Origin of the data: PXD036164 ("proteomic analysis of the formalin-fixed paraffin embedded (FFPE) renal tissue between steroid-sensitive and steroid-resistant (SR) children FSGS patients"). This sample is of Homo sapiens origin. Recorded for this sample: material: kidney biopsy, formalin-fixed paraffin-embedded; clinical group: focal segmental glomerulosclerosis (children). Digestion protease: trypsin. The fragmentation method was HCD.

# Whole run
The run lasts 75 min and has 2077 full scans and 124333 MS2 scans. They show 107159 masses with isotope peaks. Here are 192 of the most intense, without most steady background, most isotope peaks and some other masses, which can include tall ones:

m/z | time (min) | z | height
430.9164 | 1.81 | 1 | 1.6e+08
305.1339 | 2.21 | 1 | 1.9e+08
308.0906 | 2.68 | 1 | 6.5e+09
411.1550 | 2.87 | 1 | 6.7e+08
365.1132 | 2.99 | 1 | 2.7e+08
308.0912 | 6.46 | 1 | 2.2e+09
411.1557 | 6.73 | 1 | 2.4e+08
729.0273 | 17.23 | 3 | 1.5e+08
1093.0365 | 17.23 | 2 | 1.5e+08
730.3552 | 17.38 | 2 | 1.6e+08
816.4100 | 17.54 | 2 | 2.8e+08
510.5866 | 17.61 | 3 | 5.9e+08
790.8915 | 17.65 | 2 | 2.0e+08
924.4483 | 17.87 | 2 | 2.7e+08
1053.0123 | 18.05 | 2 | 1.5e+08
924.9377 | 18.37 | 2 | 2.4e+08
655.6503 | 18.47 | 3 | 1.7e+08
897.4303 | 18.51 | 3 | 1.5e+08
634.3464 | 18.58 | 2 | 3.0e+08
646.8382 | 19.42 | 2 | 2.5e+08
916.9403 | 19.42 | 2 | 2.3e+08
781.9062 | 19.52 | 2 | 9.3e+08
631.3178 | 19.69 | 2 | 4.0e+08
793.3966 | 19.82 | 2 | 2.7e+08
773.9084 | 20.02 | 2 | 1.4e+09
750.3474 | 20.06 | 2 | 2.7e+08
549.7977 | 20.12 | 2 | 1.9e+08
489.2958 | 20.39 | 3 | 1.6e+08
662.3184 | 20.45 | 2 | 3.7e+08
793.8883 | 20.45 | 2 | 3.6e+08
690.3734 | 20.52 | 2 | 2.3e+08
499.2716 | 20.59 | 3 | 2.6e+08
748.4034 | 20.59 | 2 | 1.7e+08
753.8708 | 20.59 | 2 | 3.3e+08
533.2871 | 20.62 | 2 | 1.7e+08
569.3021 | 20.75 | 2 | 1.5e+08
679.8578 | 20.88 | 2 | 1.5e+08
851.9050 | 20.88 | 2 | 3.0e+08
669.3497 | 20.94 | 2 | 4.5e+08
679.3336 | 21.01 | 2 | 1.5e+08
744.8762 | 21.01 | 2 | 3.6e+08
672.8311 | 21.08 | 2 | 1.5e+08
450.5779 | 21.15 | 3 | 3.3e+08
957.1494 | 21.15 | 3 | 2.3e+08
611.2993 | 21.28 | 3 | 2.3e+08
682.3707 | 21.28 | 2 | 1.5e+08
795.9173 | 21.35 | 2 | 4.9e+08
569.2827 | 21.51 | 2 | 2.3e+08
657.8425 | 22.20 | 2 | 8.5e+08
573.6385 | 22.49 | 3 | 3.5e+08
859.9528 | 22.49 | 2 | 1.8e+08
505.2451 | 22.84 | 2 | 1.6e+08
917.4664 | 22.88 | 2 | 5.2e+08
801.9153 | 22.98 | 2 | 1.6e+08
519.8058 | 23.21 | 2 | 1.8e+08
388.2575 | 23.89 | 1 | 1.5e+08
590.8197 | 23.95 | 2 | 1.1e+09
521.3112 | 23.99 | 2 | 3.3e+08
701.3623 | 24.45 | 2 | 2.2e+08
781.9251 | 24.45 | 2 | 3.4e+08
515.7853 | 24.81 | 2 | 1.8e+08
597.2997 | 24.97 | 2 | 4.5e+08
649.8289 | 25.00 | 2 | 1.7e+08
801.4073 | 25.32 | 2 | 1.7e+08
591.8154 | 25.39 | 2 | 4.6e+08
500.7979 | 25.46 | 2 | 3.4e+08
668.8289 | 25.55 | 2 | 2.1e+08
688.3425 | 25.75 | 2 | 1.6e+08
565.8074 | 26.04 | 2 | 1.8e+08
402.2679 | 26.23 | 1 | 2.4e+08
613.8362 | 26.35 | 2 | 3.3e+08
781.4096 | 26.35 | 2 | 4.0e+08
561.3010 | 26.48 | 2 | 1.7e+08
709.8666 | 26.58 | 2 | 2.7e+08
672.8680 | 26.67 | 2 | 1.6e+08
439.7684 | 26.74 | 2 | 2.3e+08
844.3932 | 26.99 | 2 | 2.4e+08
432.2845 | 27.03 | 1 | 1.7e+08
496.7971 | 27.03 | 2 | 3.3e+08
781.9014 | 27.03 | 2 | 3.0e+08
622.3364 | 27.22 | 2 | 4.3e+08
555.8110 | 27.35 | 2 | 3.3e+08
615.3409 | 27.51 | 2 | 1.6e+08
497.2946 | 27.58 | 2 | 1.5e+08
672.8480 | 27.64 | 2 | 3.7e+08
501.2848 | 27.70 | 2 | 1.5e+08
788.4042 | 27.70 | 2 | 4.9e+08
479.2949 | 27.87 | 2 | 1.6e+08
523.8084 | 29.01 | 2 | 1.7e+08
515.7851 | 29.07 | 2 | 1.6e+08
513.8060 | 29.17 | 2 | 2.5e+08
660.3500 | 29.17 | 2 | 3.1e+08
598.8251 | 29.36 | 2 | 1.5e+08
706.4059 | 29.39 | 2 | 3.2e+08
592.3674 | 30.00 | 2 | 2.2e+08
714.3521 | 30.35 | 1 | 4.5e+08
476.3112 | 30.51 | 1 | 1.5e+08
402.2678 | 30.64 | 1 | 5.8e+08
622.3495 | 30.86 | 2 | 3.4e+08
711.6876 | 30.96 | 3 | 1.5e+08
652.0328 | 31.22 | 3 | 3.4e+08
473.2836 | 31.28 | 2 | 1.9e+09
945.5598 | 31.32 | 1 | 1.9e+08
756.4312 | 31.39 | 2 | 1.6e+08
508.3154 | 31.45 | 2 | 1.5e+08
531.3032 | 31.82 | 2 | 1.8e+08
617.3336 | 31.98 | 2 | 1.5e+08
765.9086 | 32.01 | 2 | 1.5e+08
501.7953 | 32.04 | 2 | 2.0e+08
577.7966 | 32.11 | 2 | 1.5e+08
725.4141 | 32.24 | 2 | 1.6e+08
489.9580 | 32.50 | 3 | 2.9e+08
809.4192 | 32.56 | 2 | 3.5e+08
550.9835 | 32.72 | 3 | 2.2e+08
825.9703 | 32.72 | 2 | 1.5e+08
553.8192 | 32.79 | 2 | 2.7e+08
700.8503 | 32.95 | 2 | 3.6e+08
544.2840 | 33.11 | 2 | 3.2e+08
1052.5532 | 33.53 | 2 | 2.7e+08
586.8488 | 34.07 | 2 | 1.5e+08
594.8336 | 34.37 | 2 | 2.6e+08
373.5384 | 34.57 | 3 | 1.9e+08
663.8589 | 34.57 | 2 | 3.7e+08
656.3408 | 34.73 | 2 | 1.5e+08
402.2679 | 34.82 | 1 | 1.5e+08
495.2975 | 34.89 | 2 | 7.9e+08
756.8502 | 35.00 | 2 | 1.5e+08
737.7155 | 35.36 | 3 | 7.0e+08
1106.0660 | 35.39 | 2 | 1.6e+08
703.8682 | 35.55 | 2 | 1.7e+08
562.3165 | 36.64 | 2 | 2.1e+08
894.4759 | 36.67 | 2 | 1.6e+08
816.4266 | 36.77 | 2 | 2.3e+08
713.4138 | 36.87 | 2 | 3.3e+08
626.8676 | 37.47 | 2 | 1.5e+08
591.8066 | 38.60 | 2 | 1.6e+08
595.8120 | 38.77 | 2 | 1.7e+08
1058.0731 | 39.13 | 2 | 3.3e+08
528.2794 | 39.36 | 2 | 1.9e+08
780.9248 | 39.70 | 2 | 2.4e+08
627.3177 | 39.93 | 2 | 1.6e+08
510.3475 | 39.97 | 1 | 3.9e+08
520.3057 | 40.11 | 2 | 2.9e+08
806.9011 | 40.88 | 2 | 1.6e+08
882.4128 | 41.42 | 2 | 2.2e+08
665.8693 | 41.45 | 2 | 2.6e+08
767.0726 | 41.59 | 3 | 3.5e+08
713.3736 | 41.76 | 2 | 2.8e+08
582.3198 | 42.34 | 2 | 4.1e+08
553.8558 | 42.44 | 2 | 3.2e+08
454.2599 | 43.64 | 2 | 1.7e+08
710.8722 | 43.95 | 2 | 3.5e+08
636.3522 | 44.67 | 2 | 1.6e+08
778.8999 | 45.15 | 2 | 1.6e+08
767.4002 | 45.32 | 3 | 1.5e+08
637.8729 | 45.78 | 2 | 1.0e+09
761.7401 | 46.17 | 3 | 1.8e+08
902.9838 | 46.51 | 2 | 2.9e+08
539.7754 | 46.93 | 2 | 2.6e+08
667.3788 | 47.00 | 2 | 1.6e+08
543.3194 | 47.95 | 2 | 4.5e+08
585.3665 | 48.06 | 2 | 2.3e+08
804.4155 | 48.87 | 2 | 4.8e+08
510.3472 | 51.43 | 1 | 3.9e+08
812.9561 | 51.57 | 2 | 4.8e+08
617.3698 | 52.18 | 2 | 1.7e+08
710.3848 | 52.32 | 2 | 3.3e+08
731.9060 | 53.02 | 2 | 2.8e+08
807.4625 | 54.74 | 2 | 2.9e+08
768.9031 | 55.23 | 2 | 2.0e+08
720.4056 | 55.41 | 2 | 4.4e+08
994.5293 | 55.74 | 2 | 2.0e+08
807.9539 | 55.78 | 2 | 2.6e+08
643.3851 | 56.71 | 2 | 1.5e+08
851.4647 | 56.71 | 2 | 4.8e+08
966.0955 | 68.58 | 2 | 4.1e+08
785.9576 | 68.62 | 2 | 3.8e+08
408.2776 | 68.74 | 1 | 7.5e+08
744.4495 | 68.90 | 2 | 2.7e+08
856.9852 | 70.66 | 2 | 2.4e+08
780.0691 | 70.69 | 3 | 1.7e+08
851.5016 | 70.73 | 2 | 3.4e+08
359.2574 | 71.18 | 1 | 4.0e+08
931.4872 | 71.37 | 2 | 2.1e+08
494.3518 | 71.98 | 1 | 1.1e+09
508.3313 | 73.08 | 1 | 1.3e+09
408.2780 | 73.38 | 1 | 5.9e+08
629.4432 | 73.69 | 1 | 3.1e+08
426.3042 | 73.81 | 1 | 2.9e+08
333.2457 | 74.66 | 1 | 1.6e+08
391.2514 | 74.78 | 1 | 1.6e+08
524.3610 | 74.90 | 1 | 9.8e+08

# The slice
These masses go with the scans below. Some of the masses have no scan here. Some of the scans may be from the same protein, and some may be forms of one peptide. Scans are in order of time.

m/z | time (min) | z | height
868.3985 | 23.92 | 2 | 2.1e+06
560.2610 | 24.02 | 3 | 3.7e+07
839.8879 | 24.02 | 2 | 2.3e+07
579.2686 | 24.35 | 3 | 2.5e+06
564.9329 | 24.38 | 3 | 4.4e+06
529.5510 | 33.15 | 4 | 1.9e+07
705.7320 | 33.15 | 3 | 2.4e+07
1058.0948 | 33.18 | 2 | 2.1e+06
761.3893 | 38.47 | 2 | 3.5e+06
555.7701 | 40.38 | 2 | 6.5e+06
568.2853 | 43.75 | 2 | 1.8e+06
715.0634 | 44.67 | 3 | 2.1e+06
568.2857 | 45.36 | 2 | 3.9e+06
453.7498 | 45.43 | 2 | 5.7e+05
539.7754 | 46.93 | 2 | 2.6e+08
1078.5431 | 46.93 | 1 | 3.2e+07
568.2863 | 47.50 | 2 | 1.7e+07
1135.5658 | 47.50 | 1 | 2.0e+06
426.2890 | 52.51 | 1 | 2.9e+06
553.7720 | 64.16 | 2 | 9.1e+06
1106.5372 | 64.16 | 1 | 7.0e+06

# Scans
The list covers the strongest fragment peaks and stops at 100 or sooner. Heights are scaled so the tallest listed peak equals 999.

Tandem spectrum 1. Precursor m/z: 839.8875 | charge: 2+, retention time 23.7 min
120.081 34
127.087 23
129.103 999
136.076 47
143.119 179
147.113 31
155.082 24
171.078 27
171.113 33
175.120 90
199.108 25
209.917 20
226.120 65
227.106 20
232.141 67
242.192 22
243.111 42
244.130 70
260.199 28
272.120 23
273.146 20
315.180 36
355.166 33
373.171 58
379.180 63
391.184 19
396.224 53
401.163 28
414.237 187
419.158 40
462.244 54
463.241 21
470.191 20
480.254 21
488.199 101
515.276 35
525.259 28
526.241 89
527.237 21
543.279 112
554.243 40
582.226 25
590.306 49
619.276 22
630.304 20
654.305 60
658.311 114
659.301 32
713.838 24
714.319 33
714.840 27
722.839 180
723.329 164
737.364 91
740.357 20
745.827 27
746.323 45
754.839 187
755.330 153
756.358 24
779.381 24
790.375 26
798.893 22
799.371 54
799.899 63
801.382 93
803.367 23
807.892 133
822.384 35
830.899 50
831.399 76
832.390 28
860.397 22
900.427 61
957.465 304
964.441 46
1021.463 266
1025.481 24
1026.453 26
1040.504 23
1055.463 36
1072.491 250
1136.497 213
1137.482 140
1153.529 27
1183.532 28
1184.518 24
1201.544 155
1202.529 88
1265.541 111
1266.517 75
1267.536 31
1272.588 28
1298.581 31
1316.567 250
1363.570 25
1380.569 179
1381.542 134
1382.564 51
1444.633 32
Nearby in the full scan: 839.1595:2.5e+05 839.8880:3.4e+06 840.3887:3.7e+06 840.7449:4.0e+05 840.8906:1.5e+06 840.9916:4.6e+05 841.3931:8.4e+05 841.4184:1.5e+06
Labelled peaks: 120.081 immonium F, 136.076 immonium Y, 143.119 a2, 171.113 b2, 175.120 y1, 232.141 y2, 315.180 y3-CH4SO, 355.166 KDE-H2O internal, 373.171 KDE internal, 379.180 y3, 396.224 b4-H2O, 414.237 b4, 488.199 KDED internal, 525.259 b5-H2O, 526.241 y4, 543.279 b5, 590.306 y5-CH4SO, 654.305 y5, 658.311 b6, 745.827 y12-H2O++, 746.323 y12-NH3++, 754.839 y12++, 801.382 y6, 807.892 precursor-CH4SO++, 860.397 b8-H2O, 957.465 y8-CH4SO, 964.441 y7, 1021.463 y8, 1025.481 b9, 1072.491 y9-CH4SO, 1136.497 y9, 1153.529 b10, 1265.541 y10, 1316.567 y11-CH4SO, 1380.569 y11
Possible sequences:
#1 GIKDEDGYFQFM[Oxidation]GR - high
Protein: Acyl-coenzyme A synthetase ACSM2A, mitochondrial (ACSM2A, Q08AH3) (or a close relative)

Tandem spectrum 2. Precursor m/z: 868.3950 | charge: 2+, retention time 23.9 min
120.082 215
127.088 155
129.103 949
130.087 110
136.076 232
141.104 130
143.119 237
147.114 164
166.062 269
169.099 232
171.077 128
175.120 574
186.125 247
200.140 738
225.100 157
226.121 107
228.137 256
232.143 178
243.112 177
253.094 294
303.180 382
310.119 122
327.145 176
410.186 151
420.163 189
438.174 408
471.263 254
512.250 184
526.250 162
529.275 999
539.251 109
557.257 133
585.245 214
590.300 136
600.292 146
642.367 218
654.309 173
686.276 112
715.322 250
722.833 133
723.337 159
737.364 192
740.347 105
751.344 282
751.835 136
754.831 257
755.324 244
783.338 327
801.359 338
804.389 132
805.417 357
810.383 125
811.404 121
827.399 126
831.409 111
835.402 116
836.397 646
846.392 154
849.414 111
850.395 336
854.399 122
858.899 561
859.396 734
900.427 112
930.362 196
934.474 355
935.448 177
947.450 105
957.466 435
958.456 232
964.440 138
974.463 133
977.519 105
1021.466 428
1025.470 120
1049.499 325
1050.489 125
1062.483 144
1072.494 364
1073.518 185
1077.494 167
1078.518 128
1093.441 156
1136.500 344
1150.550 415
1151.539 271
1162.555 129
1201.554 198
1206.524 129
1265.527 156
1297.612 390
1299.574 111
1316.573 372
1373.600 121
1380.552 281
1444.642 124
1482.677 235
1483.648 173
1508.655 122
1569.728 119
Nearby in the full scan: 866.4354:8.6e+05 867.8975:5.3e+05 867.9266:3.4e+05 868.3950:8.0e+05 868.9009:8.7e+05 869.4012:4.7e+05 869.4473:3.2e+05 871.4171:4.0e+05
Relative to scan 1, the neutral mass is about 57.01 Da heavier. Shared peaks include that scan's y4, y5, y7, y8, y9, y10, y11 and y12++. Moved by the same mass: that scan's b4 to 471.263, b5 to 600.292, b6 to 715.322.
Labelled peaks: 120.082 immonium F, 136.076 immonium Y, 175.120 y1, 200.140 a2, 228.137 b2, 232.143 y2, 471.263 b4, 526.250 y4, 600.292 b5, 654.309 y5, 715.322 b6, 722.833 y12-CH4SO++, 723.337 y12-CH4SO++ isotope, 754.831 y12++, 755.324 b7-NH3, 801.359 y6, 836.397 precursor-CH4SO++, 859.396 precursor-H2O++, 957.466 y8-CH4SO, 964.440 y7, 1021.466 y8, 1072.494 y9-CH4SO, 1136.500 y9, 1265.527 y10, 1380.552 y11, 1508.655 y12
Possible sequences:
#1 [Carbamidomethyl]-GIKDEDGYFQFM[Oxidation]GR - medium
Protein: Acyl-coenzyme A synthetase ACSM2A, mitochondrial (ACSM2A, Q08AH3) (or a close relative), if the peptide is right

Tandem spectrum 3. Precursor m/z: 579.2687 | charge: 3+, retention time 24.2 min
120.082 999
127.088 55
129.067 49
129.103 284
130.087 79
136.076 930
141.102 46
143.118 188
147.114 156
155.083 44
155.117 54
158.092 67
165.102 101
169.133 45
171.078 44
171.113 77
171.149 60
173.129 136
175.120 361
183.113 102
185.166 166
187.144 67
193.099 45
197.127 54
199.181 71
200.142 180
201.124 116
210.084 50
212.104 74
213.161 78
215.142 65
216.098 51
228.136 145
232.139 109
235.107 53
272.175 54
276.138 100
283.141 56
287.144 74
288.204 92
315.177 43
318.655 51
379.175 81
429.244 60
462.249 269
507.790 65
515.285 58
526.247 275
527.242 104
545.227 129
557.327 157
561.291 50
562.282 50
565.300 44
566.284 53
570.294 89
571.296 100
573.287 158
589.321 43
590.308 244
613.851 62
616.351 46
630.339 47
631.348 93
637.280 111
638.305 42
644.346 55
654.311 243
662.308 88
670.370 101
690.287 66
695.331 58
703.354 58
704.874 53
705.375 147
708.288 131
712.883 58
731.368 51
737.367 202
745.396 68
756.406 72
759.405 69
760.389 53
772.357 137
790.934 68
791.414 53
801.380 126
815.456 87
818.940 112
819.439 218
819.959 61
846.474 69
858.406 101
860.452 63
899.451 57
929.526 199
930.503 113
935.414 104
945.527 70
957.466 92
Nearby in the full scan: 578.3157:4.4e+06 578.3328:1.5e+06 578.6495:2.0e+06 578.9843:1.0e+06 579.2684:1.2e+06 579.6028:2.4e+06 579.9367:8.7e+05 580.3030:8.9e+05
Against scan 1, the neutral mass is about 57.02 Da heavier. Recurring here: scan 1's y1, y2, y3, y4, y5 and y6. Moved by the same mass: that scan's b2 to 228.136.
Labelled peaks: 120.082 immonium F, 136.076 immonium Y, 158.092 y1-NH3, 175.120 y1, 200.142 a2, 228.136 b2, 232.139 y2, 315.177 y3-CH4SO, 379.175 y3, 462.249 y4-CH4SO, 526.247 y4, 590.308 y5-CH4SO, 637.280 y5-NH3, 654.311 y5, 772.357 b7, 801.380 y6, 935.414 b8, 957.466 y8-CH4SO
Possible sequences:
#1 [Carbamidomethyl]-GIKDEDGYFQFM[Oxidation]GR - low
Protein: Acyl-coenzyme A synthetase ACSM2A, mitochondrial (ACSM2A, Q08AH3) (or a close relative), if the peptide is right

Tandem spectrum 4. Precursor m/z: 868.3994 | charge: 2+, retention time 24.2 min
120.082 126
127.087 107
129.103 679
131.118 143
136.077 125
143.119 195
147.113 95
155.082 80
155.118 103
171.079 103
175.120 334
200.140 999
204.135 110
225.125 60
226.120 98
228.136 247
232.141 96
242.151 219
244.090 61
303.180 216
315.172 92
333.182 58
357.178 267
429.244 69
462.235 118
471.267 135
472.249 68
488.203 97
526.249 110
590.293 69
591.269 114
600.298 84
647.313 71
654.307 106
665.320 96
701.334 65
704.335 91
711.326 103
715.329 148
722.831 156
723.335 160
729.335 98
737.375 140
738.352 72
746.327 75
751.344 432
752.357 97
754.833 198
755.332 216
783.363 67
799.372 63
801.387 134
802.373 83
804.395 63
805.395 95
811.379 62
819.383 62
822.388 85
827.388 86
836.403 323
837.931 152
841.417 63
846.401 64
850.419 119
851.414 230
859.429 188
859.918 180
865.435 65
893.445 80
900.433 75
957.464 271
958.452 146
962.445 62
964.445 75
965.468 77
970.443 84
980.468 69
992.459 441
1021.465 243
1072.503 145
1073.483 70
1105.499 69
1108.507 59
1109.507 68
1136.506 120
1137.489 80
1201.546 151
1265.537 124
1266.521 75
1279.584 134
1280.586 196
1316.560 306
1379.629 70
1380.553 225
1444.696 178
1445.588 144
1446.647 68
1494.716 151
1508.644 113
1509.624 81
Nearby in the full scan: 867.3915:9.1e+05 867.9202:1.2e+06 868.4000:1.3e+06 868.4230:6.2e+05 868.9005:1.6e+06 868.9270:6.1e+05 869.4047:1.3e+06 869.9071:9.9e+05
Against scan 1, this peptide measures about 57.02 Da heavier. The peaks in common include that scan's y5, y6, y7, y8, y9, y10, y11 and y12++. Moved by the same mass: scan 1's b2 to 228.136, b5 to 600.298, b6 to 715.329.
Labelled peaks: 120.082 immonium F, 136.077 immonium Y, 175.120 y1, 200.140 a2, 228.136 b2, 232.141 y2, 488.203 KDED internal, 526.249 y4, 600.298 b5, 654.307 y5, 715.329 b6, 722.831 y12-CH4SO++, 723.335 y12-CH4SO++ isotope, 737.375 y6-CH4SO, 746.327 y12-NH3++, 754.833 y12++, 755.332 b7-NH3, 801.387 y6, 802.373 y13-H2O++, 811.379 y13++, 836.403 precursor-CH4SO++, 957.464 y8-CH4SO, 964.445 y7, 1021.465 y8, 1136.506 y9, 1265.537 y10, 1316.560 y11-CH4SO, 1380.553 y11, 1508.644 y12
Possible sequences:
#1 [Carbamidomethyl]-GIKDEDGYFQFM[Oxidation]GR - fairly high
Protein: Acyl-coenzyme A synthetase ACSM2A, mitochondrial (ACSM2A, Q08AH3) (or a close relative)

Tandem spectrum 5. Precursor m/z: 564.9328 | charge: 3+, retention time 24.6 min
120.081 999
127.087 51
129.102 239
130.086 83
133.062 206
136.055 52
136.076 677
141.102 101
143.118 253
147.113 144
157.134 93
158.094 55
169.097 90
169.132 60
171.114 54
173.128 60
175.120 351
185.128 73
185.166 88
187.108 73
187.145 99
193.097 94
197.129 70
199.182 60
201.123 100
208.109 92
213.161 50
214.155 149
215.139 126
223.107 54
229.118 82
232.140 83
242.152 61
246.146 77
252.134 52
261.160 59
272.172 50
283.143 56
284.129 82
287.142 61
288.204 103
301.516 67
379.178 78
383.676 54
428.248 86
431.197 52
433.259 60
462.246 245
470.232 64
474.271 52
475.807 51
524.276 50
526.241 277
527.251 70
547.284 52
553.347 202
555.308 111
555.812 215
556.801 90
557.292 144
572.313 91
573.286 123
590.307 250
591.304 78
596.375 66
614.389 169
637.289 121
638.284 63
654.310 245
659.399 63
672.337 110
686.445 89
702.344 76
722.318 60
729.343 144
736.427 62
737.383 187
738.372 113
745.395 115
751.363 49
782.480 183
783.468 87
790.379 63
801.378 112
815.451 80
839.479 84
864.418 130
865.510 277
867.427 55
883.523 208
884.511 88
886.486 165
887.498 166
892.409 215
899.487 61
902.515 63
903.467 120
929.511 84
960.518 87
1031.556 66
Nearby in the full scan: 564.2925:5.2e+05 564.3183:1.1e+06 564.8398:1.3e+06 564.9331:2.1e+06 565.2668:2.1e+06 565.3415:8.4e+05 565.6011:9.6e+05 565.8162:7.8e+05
Relative to scan 1, the neutral mass is about 14.02 Da heavier. The peaks in common include that scan's b2, y1, y2, y3, y4, y5 and y6. Shifted by that mass: scan 1's b4 to 428.248, b5 to 557.292.
Labelled peaks: 120.081 immonium F, 136.076 immonium Y, 143.118 a2, 158.094 y1-NH3, 171.114 b2, 175.120 y1, 232.140 y2, 379.178 y3, 428.248 b4, 462.246 y4-CH4SO, 526.241 y4, 557.292 b5, 590.307 y5-CH4SO, 654.310 y5, 722.318 b12-H2O++, 729.343 b7, 801.378 y6, 864.418 a8, 892.409 b8
Possible sequences:
#1 GIK[Methyl]DEDGYFQFM[Oxidation]GR - medium
#2 GIKD[Methyl]EDGYFQFM[Oxidation]GR - very low
#3 GIKDE[Methyl]DGYFQFM[Oxidation]GR - very low
Protein: Acyl-coenzyme A synthetase ACSM2A, mitochondrial (ACSM2A, Q08AH3) (or a close relative)

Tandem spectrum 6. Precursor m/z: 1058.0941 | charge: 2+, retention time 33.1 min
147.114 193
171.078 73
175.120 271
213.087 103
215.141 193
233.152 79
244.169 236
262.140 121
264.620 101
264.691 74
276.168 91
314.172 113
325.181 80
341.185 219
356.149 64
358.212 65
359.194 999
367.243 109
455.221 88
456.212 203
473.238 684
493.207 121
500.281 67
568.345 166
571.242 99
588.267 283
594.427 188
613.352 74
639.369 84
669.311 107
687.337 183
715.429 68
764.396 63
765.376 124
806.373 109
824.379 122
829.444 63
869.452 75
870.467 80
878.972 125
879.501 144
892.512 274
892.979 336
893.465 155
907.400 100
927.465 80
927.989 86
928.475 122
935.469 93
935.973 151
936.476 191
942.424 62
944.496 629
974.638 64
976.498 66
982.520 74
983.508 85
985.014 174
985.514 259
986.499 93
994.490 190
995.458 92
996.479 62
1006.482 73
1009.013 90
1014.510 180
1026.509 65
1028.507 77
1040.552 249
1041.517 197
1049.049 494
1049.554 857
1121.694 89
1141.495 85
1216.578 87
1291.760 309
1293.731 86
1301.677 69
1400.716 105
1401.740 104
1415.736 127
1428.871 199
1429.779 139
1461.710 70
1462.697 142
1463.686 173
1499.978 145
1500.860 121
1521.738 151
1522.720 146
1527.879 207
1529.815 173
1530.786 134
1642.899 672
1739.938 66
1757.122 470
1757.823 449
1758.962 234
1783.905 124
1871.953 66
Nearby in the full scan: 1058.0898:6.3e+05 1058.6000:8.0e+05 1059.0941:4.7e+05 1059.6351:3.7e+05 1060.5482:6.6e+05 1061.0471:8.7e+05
Labelled peaks: 147.114 y1, 262.140 y2, 341.185 y3-H2O, 359.194 y3, 367.243 PIR internal, 455.221 y4-H2O, 456.212 y4-NH3, 473.238 y4, 571.242 y5-NH3, 588.267 y5, 669.311 y6-H2O, 687.337 y6, 870.467 b16-NH3++, 878.972 b16++, 907.400 y8, 935.469 y17-H2O++, 935.973 y17-NH3++, 936.476 y17-NH3++ isotope, 944.496 y17++, 974.638 b9, 976.498 b18-NH3++, 985.014 b18++, 985.514 b18++ isotope, 1049.049 precursor-H2O++, 1049.554 precursor-NH3++, 1121.694 b10, 1141.495 y10, 1521.738 y14, 1527.879 b14, 1642.899 b15, 1739.938 b16-NH3
Possible sequences:
#1 VKPIRPIGIFSGYVDNPDK - high
Protein: Acyl-coenzyme A synthetase ACSM2A, mitochondrial (ACSM2A, Q08AH3)

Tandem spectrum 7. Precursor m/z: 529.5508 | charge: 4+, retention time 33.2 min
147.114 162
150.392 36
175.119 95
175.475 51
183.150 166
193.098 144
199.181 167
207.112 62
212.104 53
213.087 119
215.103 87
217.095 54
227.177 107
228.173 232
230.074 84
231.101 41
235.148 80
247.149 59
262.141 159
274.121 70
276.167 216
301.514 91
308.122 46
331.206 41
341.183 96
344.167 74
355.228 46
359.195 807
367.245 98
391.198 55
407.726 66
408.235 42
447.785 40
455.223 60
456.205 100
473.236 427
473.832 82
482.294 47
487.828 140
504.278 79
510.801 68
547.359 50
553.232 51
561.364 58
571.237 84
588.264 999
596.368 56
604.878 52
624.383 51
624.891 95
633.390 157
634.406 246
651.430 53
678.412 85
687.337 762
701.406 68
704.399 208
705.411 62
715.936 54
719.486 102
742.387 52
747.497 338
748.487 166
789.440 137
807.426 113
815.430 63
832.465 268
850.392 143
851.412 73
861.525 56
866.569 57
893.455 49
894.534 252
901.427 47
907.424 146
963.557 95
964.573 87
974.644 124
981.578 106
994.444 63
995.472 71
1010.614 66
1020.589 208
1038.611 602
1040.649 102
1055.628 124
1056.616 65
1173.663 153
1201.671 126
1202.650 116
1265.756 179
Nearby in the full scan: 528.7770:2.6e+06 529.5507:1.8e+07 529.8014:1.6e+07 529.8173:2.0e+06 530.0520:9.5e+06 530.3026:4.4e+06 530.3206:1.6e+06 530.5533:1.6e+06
The same neutral mass as scan 6, in a different charge state and at about the same time. The peaks in common include scan 6's b9, y1, y2, y3, y4, y5 and y6.
Labelled peaks: 147.114 y1, 212.104 NP internal, 213.087 PD internal, 215.103 VD internal, 228.173 b2, 262.141 y2, 308.122 SGY internal, 341.183 y3-H2O, 344.167 y6++, 359.195 y3, 367.245 PIR internal, 455.223 y4-H2O, 456.205 y4-NH3, 473.236 y4, 487.828 b9++, 561.364 b10++, 571.237 y5-NH3, 588.264 y5, 596.368 b11-NH3++, 604.878 b11++, 624.383 b12-H2O++, 633.390 b12++, 634.406 PIRPIG internal, 687.337 y6, 850.392 y7, 907.424 y8, 974.644 b9, 994.444 y9, 1265.756 b12
Possible sequences:
#1 VKPIRPIGIFSGYVDNPDK - high
Protein: Acyl-coenzyme A synthetase ACSM2A, mitochondrial (ACSM2A, Q08AH3)

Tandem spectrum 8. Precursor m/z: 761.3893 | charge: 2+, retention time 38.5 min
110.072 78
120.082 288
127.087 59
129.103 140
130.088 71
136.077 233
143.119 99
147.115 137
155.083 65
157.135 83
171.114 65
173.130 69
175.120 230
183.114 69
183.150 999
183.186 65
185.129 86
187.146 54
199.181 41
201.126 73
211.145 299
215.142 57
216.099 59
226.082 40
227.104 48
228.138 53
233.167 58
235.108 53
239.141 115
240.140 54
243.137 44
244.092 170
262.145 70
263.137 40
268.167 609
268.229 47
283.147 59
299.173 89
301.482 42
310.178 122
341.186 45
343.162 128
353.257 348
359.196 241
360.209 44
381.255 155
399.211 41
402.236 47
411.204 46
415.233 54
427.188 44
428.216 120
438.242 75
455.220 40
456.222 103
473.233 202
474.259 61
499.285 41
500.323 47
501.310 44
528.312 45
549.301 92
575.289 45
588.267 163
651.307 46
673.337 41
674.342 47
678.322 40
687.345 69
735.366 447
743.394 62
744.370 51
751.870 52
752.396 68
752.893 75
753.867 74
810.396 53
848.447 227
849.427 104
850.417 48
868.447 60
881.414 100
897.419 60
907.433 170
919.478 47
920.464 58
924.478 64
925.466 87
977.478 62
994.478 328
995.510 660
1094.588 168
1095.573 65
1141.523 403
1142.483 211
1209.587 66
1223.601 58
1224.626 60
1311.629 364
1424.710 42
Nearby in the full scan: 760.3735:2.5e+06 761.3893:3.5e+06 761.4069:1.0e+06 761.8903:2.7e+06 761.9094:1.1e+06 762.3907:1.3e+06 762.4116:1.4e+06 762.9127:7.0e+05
Against scan 6, the neutral mass is about 593.41 Da lighter. The peaks in common include scan 6's y1, y2, y3, y4, y5 and y6.
Labelled peaks: 120.082 immonium F, 129.103 y1-H2O, 130.088 y1-NH3, 136.077 immonium Y, 147.115 y1, 183.150 a2, 211.145 b2, 262.145 y2, 268.167 b3, 341.186 y3-H2O, 353.257 a4, 359.196 y3, 381.255 b4, 455.220 y4-H2O, 473.233 y4, 500.323 a5, 528.312 b5, 588.267 y5, 687.345 y6, 752.396 precursor-H2O++, 752.893 precursor-H2O++ isotope, 907.433 y8, 1141.523 y10, 1311.629 y12, 1424.710 y13
Possible sequences:
#1 PIGIFSGYVDNPDK - high
Protein: Acyl-coenzyme A synthetase ACSM2A, mitochondrial (ACSM2A, Q08AH3)

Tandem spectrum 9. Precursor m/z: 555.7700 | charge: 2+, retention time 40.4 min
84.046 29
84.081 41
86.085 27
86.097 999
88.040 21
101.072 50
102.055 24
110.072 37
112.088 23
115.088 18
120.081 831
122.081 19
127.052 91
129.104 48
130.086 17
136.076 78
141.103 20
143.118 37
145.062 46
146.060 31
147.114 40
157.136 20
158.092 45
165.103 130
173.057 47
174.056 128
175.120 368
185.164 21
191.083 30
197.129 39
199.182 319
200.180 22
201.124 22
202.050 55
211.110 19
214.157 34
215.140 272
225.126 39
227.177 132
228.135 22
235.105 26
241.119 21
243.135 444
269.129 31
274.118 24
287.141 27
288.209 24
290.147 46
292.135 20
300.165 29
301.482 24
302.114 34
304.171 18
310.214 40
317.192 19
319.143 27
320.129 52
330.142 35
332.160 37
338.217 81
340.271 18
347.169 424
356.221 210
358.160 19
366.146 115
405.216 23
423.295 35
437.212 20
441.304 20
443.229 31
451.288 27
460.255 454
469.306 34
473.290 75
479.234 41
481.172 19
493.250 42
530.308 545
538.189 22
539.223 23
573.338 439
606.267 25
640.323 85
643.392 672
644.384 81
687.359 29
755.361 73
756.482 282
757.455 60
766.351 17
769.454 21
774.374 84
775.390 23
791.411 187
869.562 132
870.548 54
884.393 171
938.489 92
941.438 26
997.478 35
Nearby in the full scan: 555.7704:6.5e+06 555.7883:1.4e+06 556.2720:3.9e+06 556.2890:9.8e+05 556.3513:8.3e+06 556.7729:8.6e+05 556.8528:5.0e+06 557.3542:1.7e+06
Labelled peaks: 86.097 immonium L/I, 88.040 immonium D, 112.088 immonium R-NH3, 120.081 immonium F, 145.062 a2, 158.092 y1-NH3, 173.057 b2, 175.120 y1, 199.182 LL-CO internal, 227.177 LL internal, 290.147 y2, 292.135 a3, 302.114 b3-H2O, 320.129 b3, 330.142 y3-NH3, 332.160 W[Dioxidation]L internal, 347.169 y3, 366.146 FW[Dioxidation] internal, 443.229 y4-NH3, 460.255 y4, 479.234 FW[Dioxidation]L internal, 481.172 DFW[Dioxidation] internal, 573.338 y5, 774.374 y6-NH3, 791.411 y6, 938.489 y7
Possible sequences:
#1 GDFW[Dioxidation]LLGDR - fairly high
Protein: Acyl-coenzyme A synthetase ACSM2A, mitochondrial (ACSM2A, Q08AH3) (or a close relative)

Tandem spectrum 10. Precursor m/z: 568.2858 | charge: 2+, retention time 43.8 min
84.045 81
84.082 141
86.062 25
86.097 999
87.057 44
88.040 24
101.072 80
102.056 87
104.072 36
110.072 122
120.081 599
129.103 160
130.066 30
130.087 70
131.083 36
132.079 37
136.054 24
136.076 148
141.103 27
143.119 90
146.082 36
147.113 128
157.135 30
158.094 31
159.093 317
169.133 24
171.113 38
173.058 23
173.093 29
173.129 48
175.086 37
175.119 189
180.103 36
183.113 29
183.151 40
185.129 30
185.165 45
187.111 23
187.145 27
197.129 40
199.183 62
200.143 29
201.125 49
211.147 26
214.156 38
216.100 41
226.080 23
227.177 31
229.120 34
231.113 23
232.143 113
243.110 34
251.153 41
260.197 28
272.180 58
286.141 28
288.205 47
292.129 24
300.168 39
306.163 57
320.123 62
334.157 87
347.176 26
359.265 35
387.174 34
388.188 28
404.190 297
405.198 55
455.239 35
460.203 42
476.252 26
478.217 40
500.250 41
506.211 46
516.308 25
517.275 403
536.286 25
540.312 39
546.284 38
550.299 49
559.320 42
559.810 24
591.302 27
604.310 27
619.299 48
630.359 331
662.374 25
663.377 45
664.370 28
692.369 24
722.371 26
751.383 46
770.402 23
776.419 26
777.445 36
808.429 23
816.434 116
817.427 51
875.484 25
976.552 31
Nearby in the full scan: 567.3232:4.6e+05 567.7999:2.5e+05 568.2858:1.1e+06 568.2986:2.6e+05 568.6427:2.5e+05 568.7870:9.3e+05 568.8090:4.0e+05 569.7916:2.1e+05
Relative to scan 9, the neutral mass is about 25.03 Da heavier. Shared peaks include scan 9's b2, b3 and y1. Shifted by that mass: that scan's y6 to 816.434.
Labelled peaks: 86.097 immonium L/I, 88.040 immonium D, 120.081 immonium F, 143.119 LG-CO internal, 158.094 y1-NH3, 159.093 immonium W, 171.113 LG internal, 173.058 b2, 175.119 y1, 199.183 LL-CO internal, 227.177 LL internal, 292.129 a3, 306.163 FW-CO internal, 320.123 b3, 334.157 FW internal, 404.190 y3, 500.250 y4-NH3, 506.211 b4, 517.275 y4, 619.299 b5, 630.359 y5, 816.434 y6
Possible sequences:
#1 GDFWLLGD[Carbamidomethyl]R - medium
Protein: Acyl-coenzyme A synthetase ACSM2A, mitochondrial (ACSM2A, Q08AH3) (or a close relative), if the peptide is right

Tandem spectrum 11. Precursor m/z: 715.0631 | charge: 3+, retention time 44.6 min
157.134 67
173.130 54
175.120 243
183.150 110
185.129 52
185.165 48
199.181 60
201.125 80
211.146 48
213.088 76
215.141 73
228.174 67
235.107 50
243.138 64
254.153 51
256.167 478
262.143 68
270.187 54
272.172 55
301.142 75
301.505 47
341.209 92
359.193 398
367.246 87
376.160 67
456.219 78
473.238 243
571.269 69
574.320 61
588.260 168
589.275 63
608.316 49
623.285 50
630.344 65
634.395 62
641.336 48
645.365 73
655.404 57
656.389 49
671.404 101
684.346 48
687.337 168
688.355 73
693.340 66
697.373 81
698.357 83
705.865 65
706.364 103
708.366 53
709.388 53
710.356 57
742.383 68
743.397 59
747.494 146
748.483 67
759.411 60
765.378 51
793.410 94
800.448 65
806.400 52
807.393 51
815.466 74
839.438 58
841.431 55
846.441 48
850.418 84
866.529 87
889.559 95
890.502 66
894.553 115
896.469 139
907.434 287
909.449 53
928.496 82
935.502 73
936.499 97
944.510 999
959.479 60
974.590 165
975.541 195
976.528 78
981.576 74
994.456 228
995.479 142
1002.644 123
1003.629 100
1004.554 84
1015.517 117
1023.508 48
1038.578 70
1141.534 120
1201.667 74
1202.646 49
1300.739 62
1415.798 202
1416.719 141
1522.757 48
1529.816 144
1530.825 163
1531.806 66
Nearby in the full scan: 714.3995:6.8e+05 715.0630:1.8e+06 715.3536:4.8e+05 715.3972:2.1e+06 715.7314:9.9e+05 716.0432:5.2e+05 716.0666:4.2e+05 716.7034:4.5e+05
Against scan 7, the neutral mass is about 27.99 Da heavier. The peaks in common include that scan's y2, y3, y4, y5, y6, y8 and y9. Shifted by that mass: scan 7's b2 to 256.167, b9 to 1002.644.
Labelled peaks: 228.174 a2, 256.167 b2, 262.143 y2, 359.193 y3, 367.246 PIR internal, 456.219 y4-NH3, 473.238 y4, 571.269 y10++, 588.260 y5, 687.337 y6, 709.388 precursor-NH3+++, 839.438 y15++, 889.559 b8, 907.434 y8, 935.502 y17-H2O++, 944.510 y17++, 994.456 y9, 1002.644 b9, 1141.534 y10
Possible sequences:
#1 VK[Formyl]PIRPIGIFSGYVDNPDK - fairly high
#2 [Formyl]-VKPIRPIGIFSGYVDNPDK - very low
Protein: Acyl-coenzyme A synthetase ACSM2A, mitochondrial (ACSM2A, Q08AH3)

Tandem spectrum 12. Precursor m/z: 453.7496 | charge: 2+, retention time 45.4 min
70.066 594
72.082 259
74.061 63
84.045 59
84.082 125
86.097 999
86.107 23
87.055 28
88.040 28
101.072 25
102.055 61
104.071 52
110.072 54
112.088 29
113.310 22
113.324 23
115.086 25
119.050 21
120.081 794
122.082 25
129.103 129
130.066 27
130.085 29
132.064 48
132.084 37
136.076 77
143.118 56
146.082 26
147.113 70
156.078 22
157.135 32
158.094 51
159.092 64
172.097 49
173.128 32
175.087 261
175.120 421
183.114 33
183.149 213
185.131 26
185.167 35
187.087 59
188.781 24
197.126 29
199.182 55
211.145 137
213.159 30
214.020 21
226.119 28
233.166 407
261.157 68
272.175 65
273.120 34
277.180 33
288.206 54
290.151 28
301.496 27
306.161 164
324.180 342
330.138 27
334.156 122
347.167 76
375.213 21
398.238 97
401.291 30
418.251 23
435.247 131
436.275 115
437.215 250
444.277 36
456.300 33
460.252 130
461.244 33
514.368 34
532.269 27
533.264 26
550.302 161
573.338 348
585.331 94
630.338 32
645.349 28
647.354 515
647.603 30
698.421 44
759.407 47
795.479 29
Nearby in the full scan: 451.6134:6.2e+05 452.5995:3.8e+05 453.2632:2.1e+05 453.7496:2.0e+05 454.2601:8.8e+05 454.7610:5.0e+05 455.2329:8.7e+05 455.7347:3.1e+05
Compared with scan 9, this peptide measures about 204.04 Da lighter. Shared peaks include scan 9's y1, y2, y3, y4 and y5.
Labelled peaks: 86.097 immonium L/I, 88.040 immonium D, 112.088 immonium R-NH3, 120.081 immonium F, 158.094 y1-NH3, 159.092 immonium W, 175.120 y1, 273.120 y2-NH3, 290.151 y2, 306.161 a2, 330.138 y3-NH3, 334.156 b2, 347.167 y3, 460.252 y4, 573.338 y5, 759.407 y6
Possible sequences:
#1 FWLLGDR - high
Protein: Acyl-coenzyme A synthetase ACSM2A, mitochondrial (ACSM2A, Q08AH3) (or a close relative)

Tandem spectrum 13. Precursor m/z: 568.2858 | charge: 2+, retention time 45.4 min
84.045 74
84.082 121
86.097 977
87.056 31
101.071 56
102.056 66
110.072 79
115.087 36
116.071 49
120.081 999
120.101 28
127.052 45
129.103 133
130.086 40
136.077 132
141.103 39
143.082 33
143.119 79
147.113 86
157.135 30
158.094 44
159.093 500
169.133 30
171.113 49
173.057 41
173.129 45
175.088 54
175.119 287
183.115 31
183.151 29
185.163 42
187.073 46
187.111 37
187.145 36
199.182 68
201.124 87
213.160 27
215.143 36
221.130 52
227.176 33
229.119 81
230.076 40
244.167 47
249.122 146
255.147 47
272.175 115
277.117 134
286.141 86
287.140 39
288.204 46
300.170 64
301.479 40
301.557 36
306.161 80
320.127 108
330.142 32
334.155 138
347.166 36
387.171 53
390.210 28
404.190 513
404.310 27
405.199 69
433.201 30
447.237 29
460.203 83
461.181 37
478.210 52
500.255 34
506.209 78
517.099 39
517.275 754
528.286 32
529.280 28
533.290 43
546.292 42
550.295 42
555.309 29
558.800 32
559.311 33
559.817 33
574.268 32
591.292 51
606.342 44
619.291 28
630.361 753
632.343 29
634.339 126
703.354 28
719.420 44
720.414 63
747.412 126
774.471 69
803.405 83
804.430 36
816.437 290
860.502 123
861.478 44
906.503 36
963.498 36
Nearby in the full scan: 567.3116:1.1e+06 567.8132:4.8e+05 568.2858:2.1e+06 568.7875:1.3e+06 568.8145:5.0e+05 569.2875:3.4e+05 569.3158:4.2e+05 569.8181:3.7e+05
Against scan 9, this peptide measures about 25.03 Da heavier. Recurring here: that scan's b2, b3 and y1. Shifted by that mass: that scan's y6 to 816.437.
Labelled peaks: 86.097 immonium L/I, 120.081 immonium F, 143.119 LG-CO internal, 158.094 y1-NH3, 159.093 immonium W, 171.113 LG internal, 173.057 b2, 175.119 y1, 199.182 LL-CO internal, 227.176 LL internal, 230.076 GD[Carbamidomethyl] internal, 272.175 WL-CO internal, 300.170 WL internal, 306.161 FW-CO internal, 320.127 b3, 330.142 y2-NH3, 334.155 FW internal, 347.166 y2, 404.190 y3, 478.210 a4, 500.255 y4-NH3, 506.209 b4, 517.275 y4, 591.292 a5, 619.291 b5, 630.361 y5, 816.437 y6, 963.498 y7
Possible sequences:
#1 GDFWLLGD[Carbamidomethyl]R - fairly high
Protein: Acyl-coenzyme A synthetase ACSM2A, mitochondrial (ACSM2A, Q08AH3) (or a close relative)

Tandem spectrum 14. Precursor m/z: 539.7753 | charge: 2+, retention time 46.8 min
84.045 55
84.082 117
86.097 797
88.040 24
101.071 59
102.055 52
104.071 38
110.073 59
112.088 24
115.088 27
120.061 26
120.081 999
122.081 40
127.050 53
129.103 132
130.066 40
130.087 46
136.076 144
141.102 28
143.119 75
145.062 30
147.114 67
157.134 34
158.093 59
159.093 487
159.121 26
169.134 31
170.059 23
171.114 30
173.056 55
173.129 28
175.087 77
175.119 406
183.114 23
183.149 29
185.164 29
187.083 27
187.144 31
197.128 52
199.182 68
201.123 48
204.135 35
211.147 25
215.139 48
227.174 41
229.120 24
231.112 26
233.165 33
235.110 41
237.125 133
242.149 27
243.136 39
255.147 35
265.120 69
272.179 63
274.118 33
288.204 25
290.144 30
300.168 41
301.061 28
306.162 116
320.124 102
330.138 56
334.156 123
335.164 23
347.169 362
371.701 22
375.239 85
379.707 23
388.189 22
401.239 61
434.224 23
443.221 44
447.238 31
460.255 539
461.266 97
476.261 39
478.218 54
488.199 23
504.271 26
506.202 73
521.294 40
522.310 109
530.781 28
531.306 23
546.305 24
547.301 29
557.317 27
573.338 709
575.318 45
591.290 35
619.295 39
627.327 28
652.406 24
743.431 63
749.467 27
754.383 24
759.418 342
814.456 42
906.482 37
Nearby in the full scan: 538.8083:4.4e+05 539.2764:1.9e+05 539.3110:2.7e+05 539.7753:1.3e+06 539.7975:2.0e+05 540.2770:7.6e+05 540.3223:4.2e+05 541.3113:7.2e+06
Against scan 13, this peptide measures about 57.02 Da lighter. The peaks in common include that scan's b2, b3, b4, b5 and y1. Shifted by that mass: scan 13's y2 to 290.144, y3 to 347.169, y4 to 460.255, y5 to 573.338, y6 to 759.418.
Labelled peaks: 86.097 immonium L/I, 88.040 immonium D, 112.088 immonium R-NH3, 120.081 immonium F, 143.119 LG-CO internal, 145.062 a2, 158.093 y1-NH3, 159.093 immonium W, 171.114 LG internal, 173.056 b2, 175.119 y1, 199.182 LL-CO internal, 227.174 LL internal, 290.144 y2, 306.162 FW-CO internal, 320.124 b3, 330.138 y3-NH3, 334.156 FW internal, 347.169 y3, 371.701 y6-NH3++, 443.221 y4-NH3, 447.238 FWL internal, 460.255 y4, 488.199 b4-H2O, 506.202 b4, 573.338 y5, 591.290 a5, 619.295 b5, 759.418 y6, 906.482 y7
Possible sequences:
#1 GDFWLLGDR - high
Protein: Acyl-coenzyme A synthetase ACSM2A, mitochondrial (ACSM2A, Q08AH3) (or a close relative)

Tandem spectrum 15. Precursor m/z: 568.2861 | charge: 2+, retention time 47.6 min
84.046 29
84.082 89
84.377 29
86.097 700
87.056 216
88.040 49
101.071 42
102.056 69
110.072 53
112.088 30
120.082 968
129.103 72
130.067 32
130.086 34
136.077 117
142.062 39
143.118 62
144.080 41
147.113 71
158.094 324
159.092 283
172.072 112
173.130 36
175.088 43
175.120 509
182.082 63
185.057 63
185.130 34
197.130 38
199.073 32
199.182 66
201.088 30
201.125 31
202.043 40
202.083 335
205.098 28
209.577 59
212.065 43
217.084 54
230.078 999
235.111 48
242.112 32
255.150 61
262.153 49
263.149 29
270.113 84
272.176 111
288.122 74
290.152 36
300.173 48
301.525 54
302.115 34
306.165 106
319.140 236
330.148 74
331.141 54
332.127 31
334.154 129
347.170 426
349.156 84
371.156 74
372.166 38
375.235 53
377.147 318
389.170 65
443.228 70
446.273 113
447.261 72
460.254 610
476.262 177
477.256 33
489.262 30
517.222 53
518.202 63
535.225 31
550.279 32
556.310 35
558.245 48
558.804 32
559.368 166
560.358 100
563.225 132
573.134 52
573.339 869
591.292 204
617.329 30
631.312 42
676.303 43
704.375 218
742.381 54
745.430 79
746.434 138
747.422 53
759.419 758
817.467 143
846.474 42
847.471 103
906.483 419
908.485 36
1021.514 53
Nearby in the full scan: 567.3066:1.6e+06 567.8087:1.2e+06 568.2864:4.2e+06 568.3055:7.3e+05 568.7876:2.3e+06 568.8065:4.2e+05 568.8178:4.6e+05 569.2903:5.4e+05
Compared with scan 14, this peptide measures about 57.02 Da heavier. Shared peaks include scan 14's y1, y3, y4, y5, y6 and y7. Shifted by that mass: scan 14's b2 to 230.078, b3 to 377.147, b4 to 563.225, b5 to 676.303.
Labelled peaks: 86.097 immonium L/I, 87.056 a1, 88.040 immonium D, 112.088 immonium R-NH3, 120.082 immonium F, 158.094 y1-NH3, 159.092 immonium W, 175.120 y1, 202.083 a2, 212.065 b2-H2O, 230.078 b2, 272.176 WL-CO internal, 300.173 WL internal, 334.154 FW internal, 347.170 y3, 349.156 a3, 377.147 b3, 443.228 y4-NH3, 460.254 y4, 556.310 y5-NH3, 563.225 b4, 573.339 y5, 676.303 b5, 759.419 y6, 906.483 y7, 1021.514 y8
Possible sequences:
#1 [Carbamidomethyl]-GDFWLLGDR - fairly high
Protein: Acyl-coenzyme A synthetase ACSM2A, mitochondrial (ACSM2A, Q08AH3) (or a close relative)

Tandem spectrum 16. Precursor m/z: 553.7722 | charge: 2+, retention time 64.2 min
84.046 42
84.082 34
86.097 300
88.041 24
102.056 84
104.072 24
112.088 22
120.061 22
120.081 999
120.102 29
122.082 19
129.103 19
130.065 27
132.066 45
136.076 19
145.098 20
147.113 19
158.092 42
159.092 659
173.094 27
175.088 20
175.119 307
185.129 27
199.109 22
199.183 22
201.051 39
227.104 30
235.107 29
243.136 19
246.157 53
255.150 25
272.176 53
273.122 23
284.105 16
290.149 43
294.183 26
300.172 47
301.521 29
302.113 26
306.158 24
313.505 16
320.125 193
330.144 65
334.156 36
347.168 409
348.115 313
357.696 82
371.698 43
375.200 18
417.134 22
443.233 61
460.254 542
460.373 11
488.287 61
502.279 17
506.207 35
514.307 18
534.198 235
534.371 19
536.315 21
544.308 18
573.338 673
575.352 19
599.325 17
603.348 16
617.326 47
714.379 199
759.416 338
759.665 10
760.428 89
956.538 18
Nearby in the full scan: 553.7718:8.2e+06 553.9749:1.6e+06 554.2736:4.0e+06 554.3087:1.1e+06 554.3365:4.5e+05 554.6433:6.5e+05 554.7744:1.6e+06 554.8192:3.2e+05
Against scan 14, this peptide measures about 27.99 Da heavier. The peaks in common include scan 14's y1, y2, y3, y4, y5 and y6. Shifted by that mass: scan 14's b2 to 201.051, b3 to 348.115, b4 to 534.198.
Labelled peaks: 86.097 immonium L/I, 88.041 immonium D, 112.088 immonium R-NH3, 120.081 immonium F, 158.092 y1-NH3, 159.092 immonium W, 175.119 y1, 201.051 b2, 272.176 WL-CO internal, 273.122 y2-NH3, 290.149 y2, 300.172 WL internal, 320.125 a3, 330.144 y3-NH3, 334.156 FW internal, 347.168 y3, 348.115 b3, 371.698 y6-NH3++, 443.233 y4-NH3, 460.254 y4, 506.207 a4, 534.198 b4, 573.338 y5, 759.416 y6
Possible sequences:
#1 [Formyl]-GDFWLLGDR - fairly high
Protein: Acyl-coenzyme A synthetase ACSM2A, mitochondrial (ACSM2A, Q08AH3) (or a close relative)

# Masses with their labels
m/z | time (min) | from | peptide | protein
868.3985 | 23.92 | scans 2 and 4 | [Carbamidomethyl]-GIKDEDGYFQFM[Oxidation]GR | ACSM2A (or a close relative)
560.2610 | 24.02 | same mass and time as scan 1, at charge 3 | GIKDEDGYFQFM[Oxidation]GR | ACSM2A (or a close relative)
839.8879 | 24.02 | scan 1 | GIKDEDGYFQFM[Oxidation]GR | ACSM2A (or a close relative)
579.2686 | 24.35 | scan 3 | [Carbamidomethyl]-GIKDEDGYFQFM[Oxidation]GR (uncertain) | ACSM2A (or a close relative), if the peptide is right
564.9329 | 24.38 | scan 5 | GIK[Methyl]DEDGYFQFM[Oxidation]GR (site uncertain) | ACSM2A (or a close relative)
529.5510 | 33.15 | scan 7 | VKPIRPIGIFSGYVDNPDK | ACSM2A
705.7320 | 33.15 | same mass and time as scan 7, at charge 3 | VKPIRPIGIFSGYVDNPDK | ACSM2A
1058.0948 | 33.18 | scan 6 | VKPIRPIGIFSGYVDNPDK | ACSM2A
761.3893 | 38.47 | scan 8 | PIGIFSGYVDNPDK | ACSM2A
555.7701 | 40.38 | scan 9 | GDFW[Dioxidation]LLGDR | ACSM2A (or a close relative)
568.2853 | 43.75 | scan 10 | GDFWLLGD[Carbamidomethyl]R (uncertain) | ACSM2A (or a close relative), if the peptide is right
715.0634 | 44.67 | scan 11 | VK[Formyl]PIRPIGIFSGYVDNPDK (site uncertain) | ACSM2A
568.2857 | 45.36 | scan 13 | GDFWLLGD[Carbamidomethyl]R | ACSM2A (or a close relative)
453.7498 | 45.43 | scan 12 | FWLLGDR | ACSM2A (or a close relative)
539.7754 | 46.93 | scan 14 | GDFWLLGDR | ACSM2A (or a close relative)
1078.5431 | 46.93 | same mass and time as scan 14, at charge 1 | GDFWLLGDR | ACSM2A (or a close relative)
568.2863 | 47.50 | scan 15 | [Carbamidomethyl]-GDFWLLGDR | ACSM2A (or a close relative)
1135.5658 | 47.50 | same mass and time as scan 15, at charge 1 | [Carbamidomethyl]-GDFWLLGDR | ACSM2A (or a close relative)
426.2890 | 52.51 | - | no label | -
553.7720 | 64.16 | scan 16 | [Formyl]-GDFWLLGDR | ACSM2A (or a close relative)
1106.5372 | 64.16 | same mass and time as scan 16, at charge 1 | [Formyl]-GDFWLLGDR | ACSM2A (or a close relative)

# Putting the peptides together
- Scans 1, 4, 5, 6, 7, 8, 9, 11, 12, 13, 14, 15 and 16: 5 peptides of Acyl-coenzyme A synthetase ACSM2A, mitochondrial (ACSM2A, Q08AH3). These scans cover residues 414-432 and 439-461 of its 577 residues. 3 of the peptides could also come from a close relative. Scans 2, 3 and 10 may belong here too.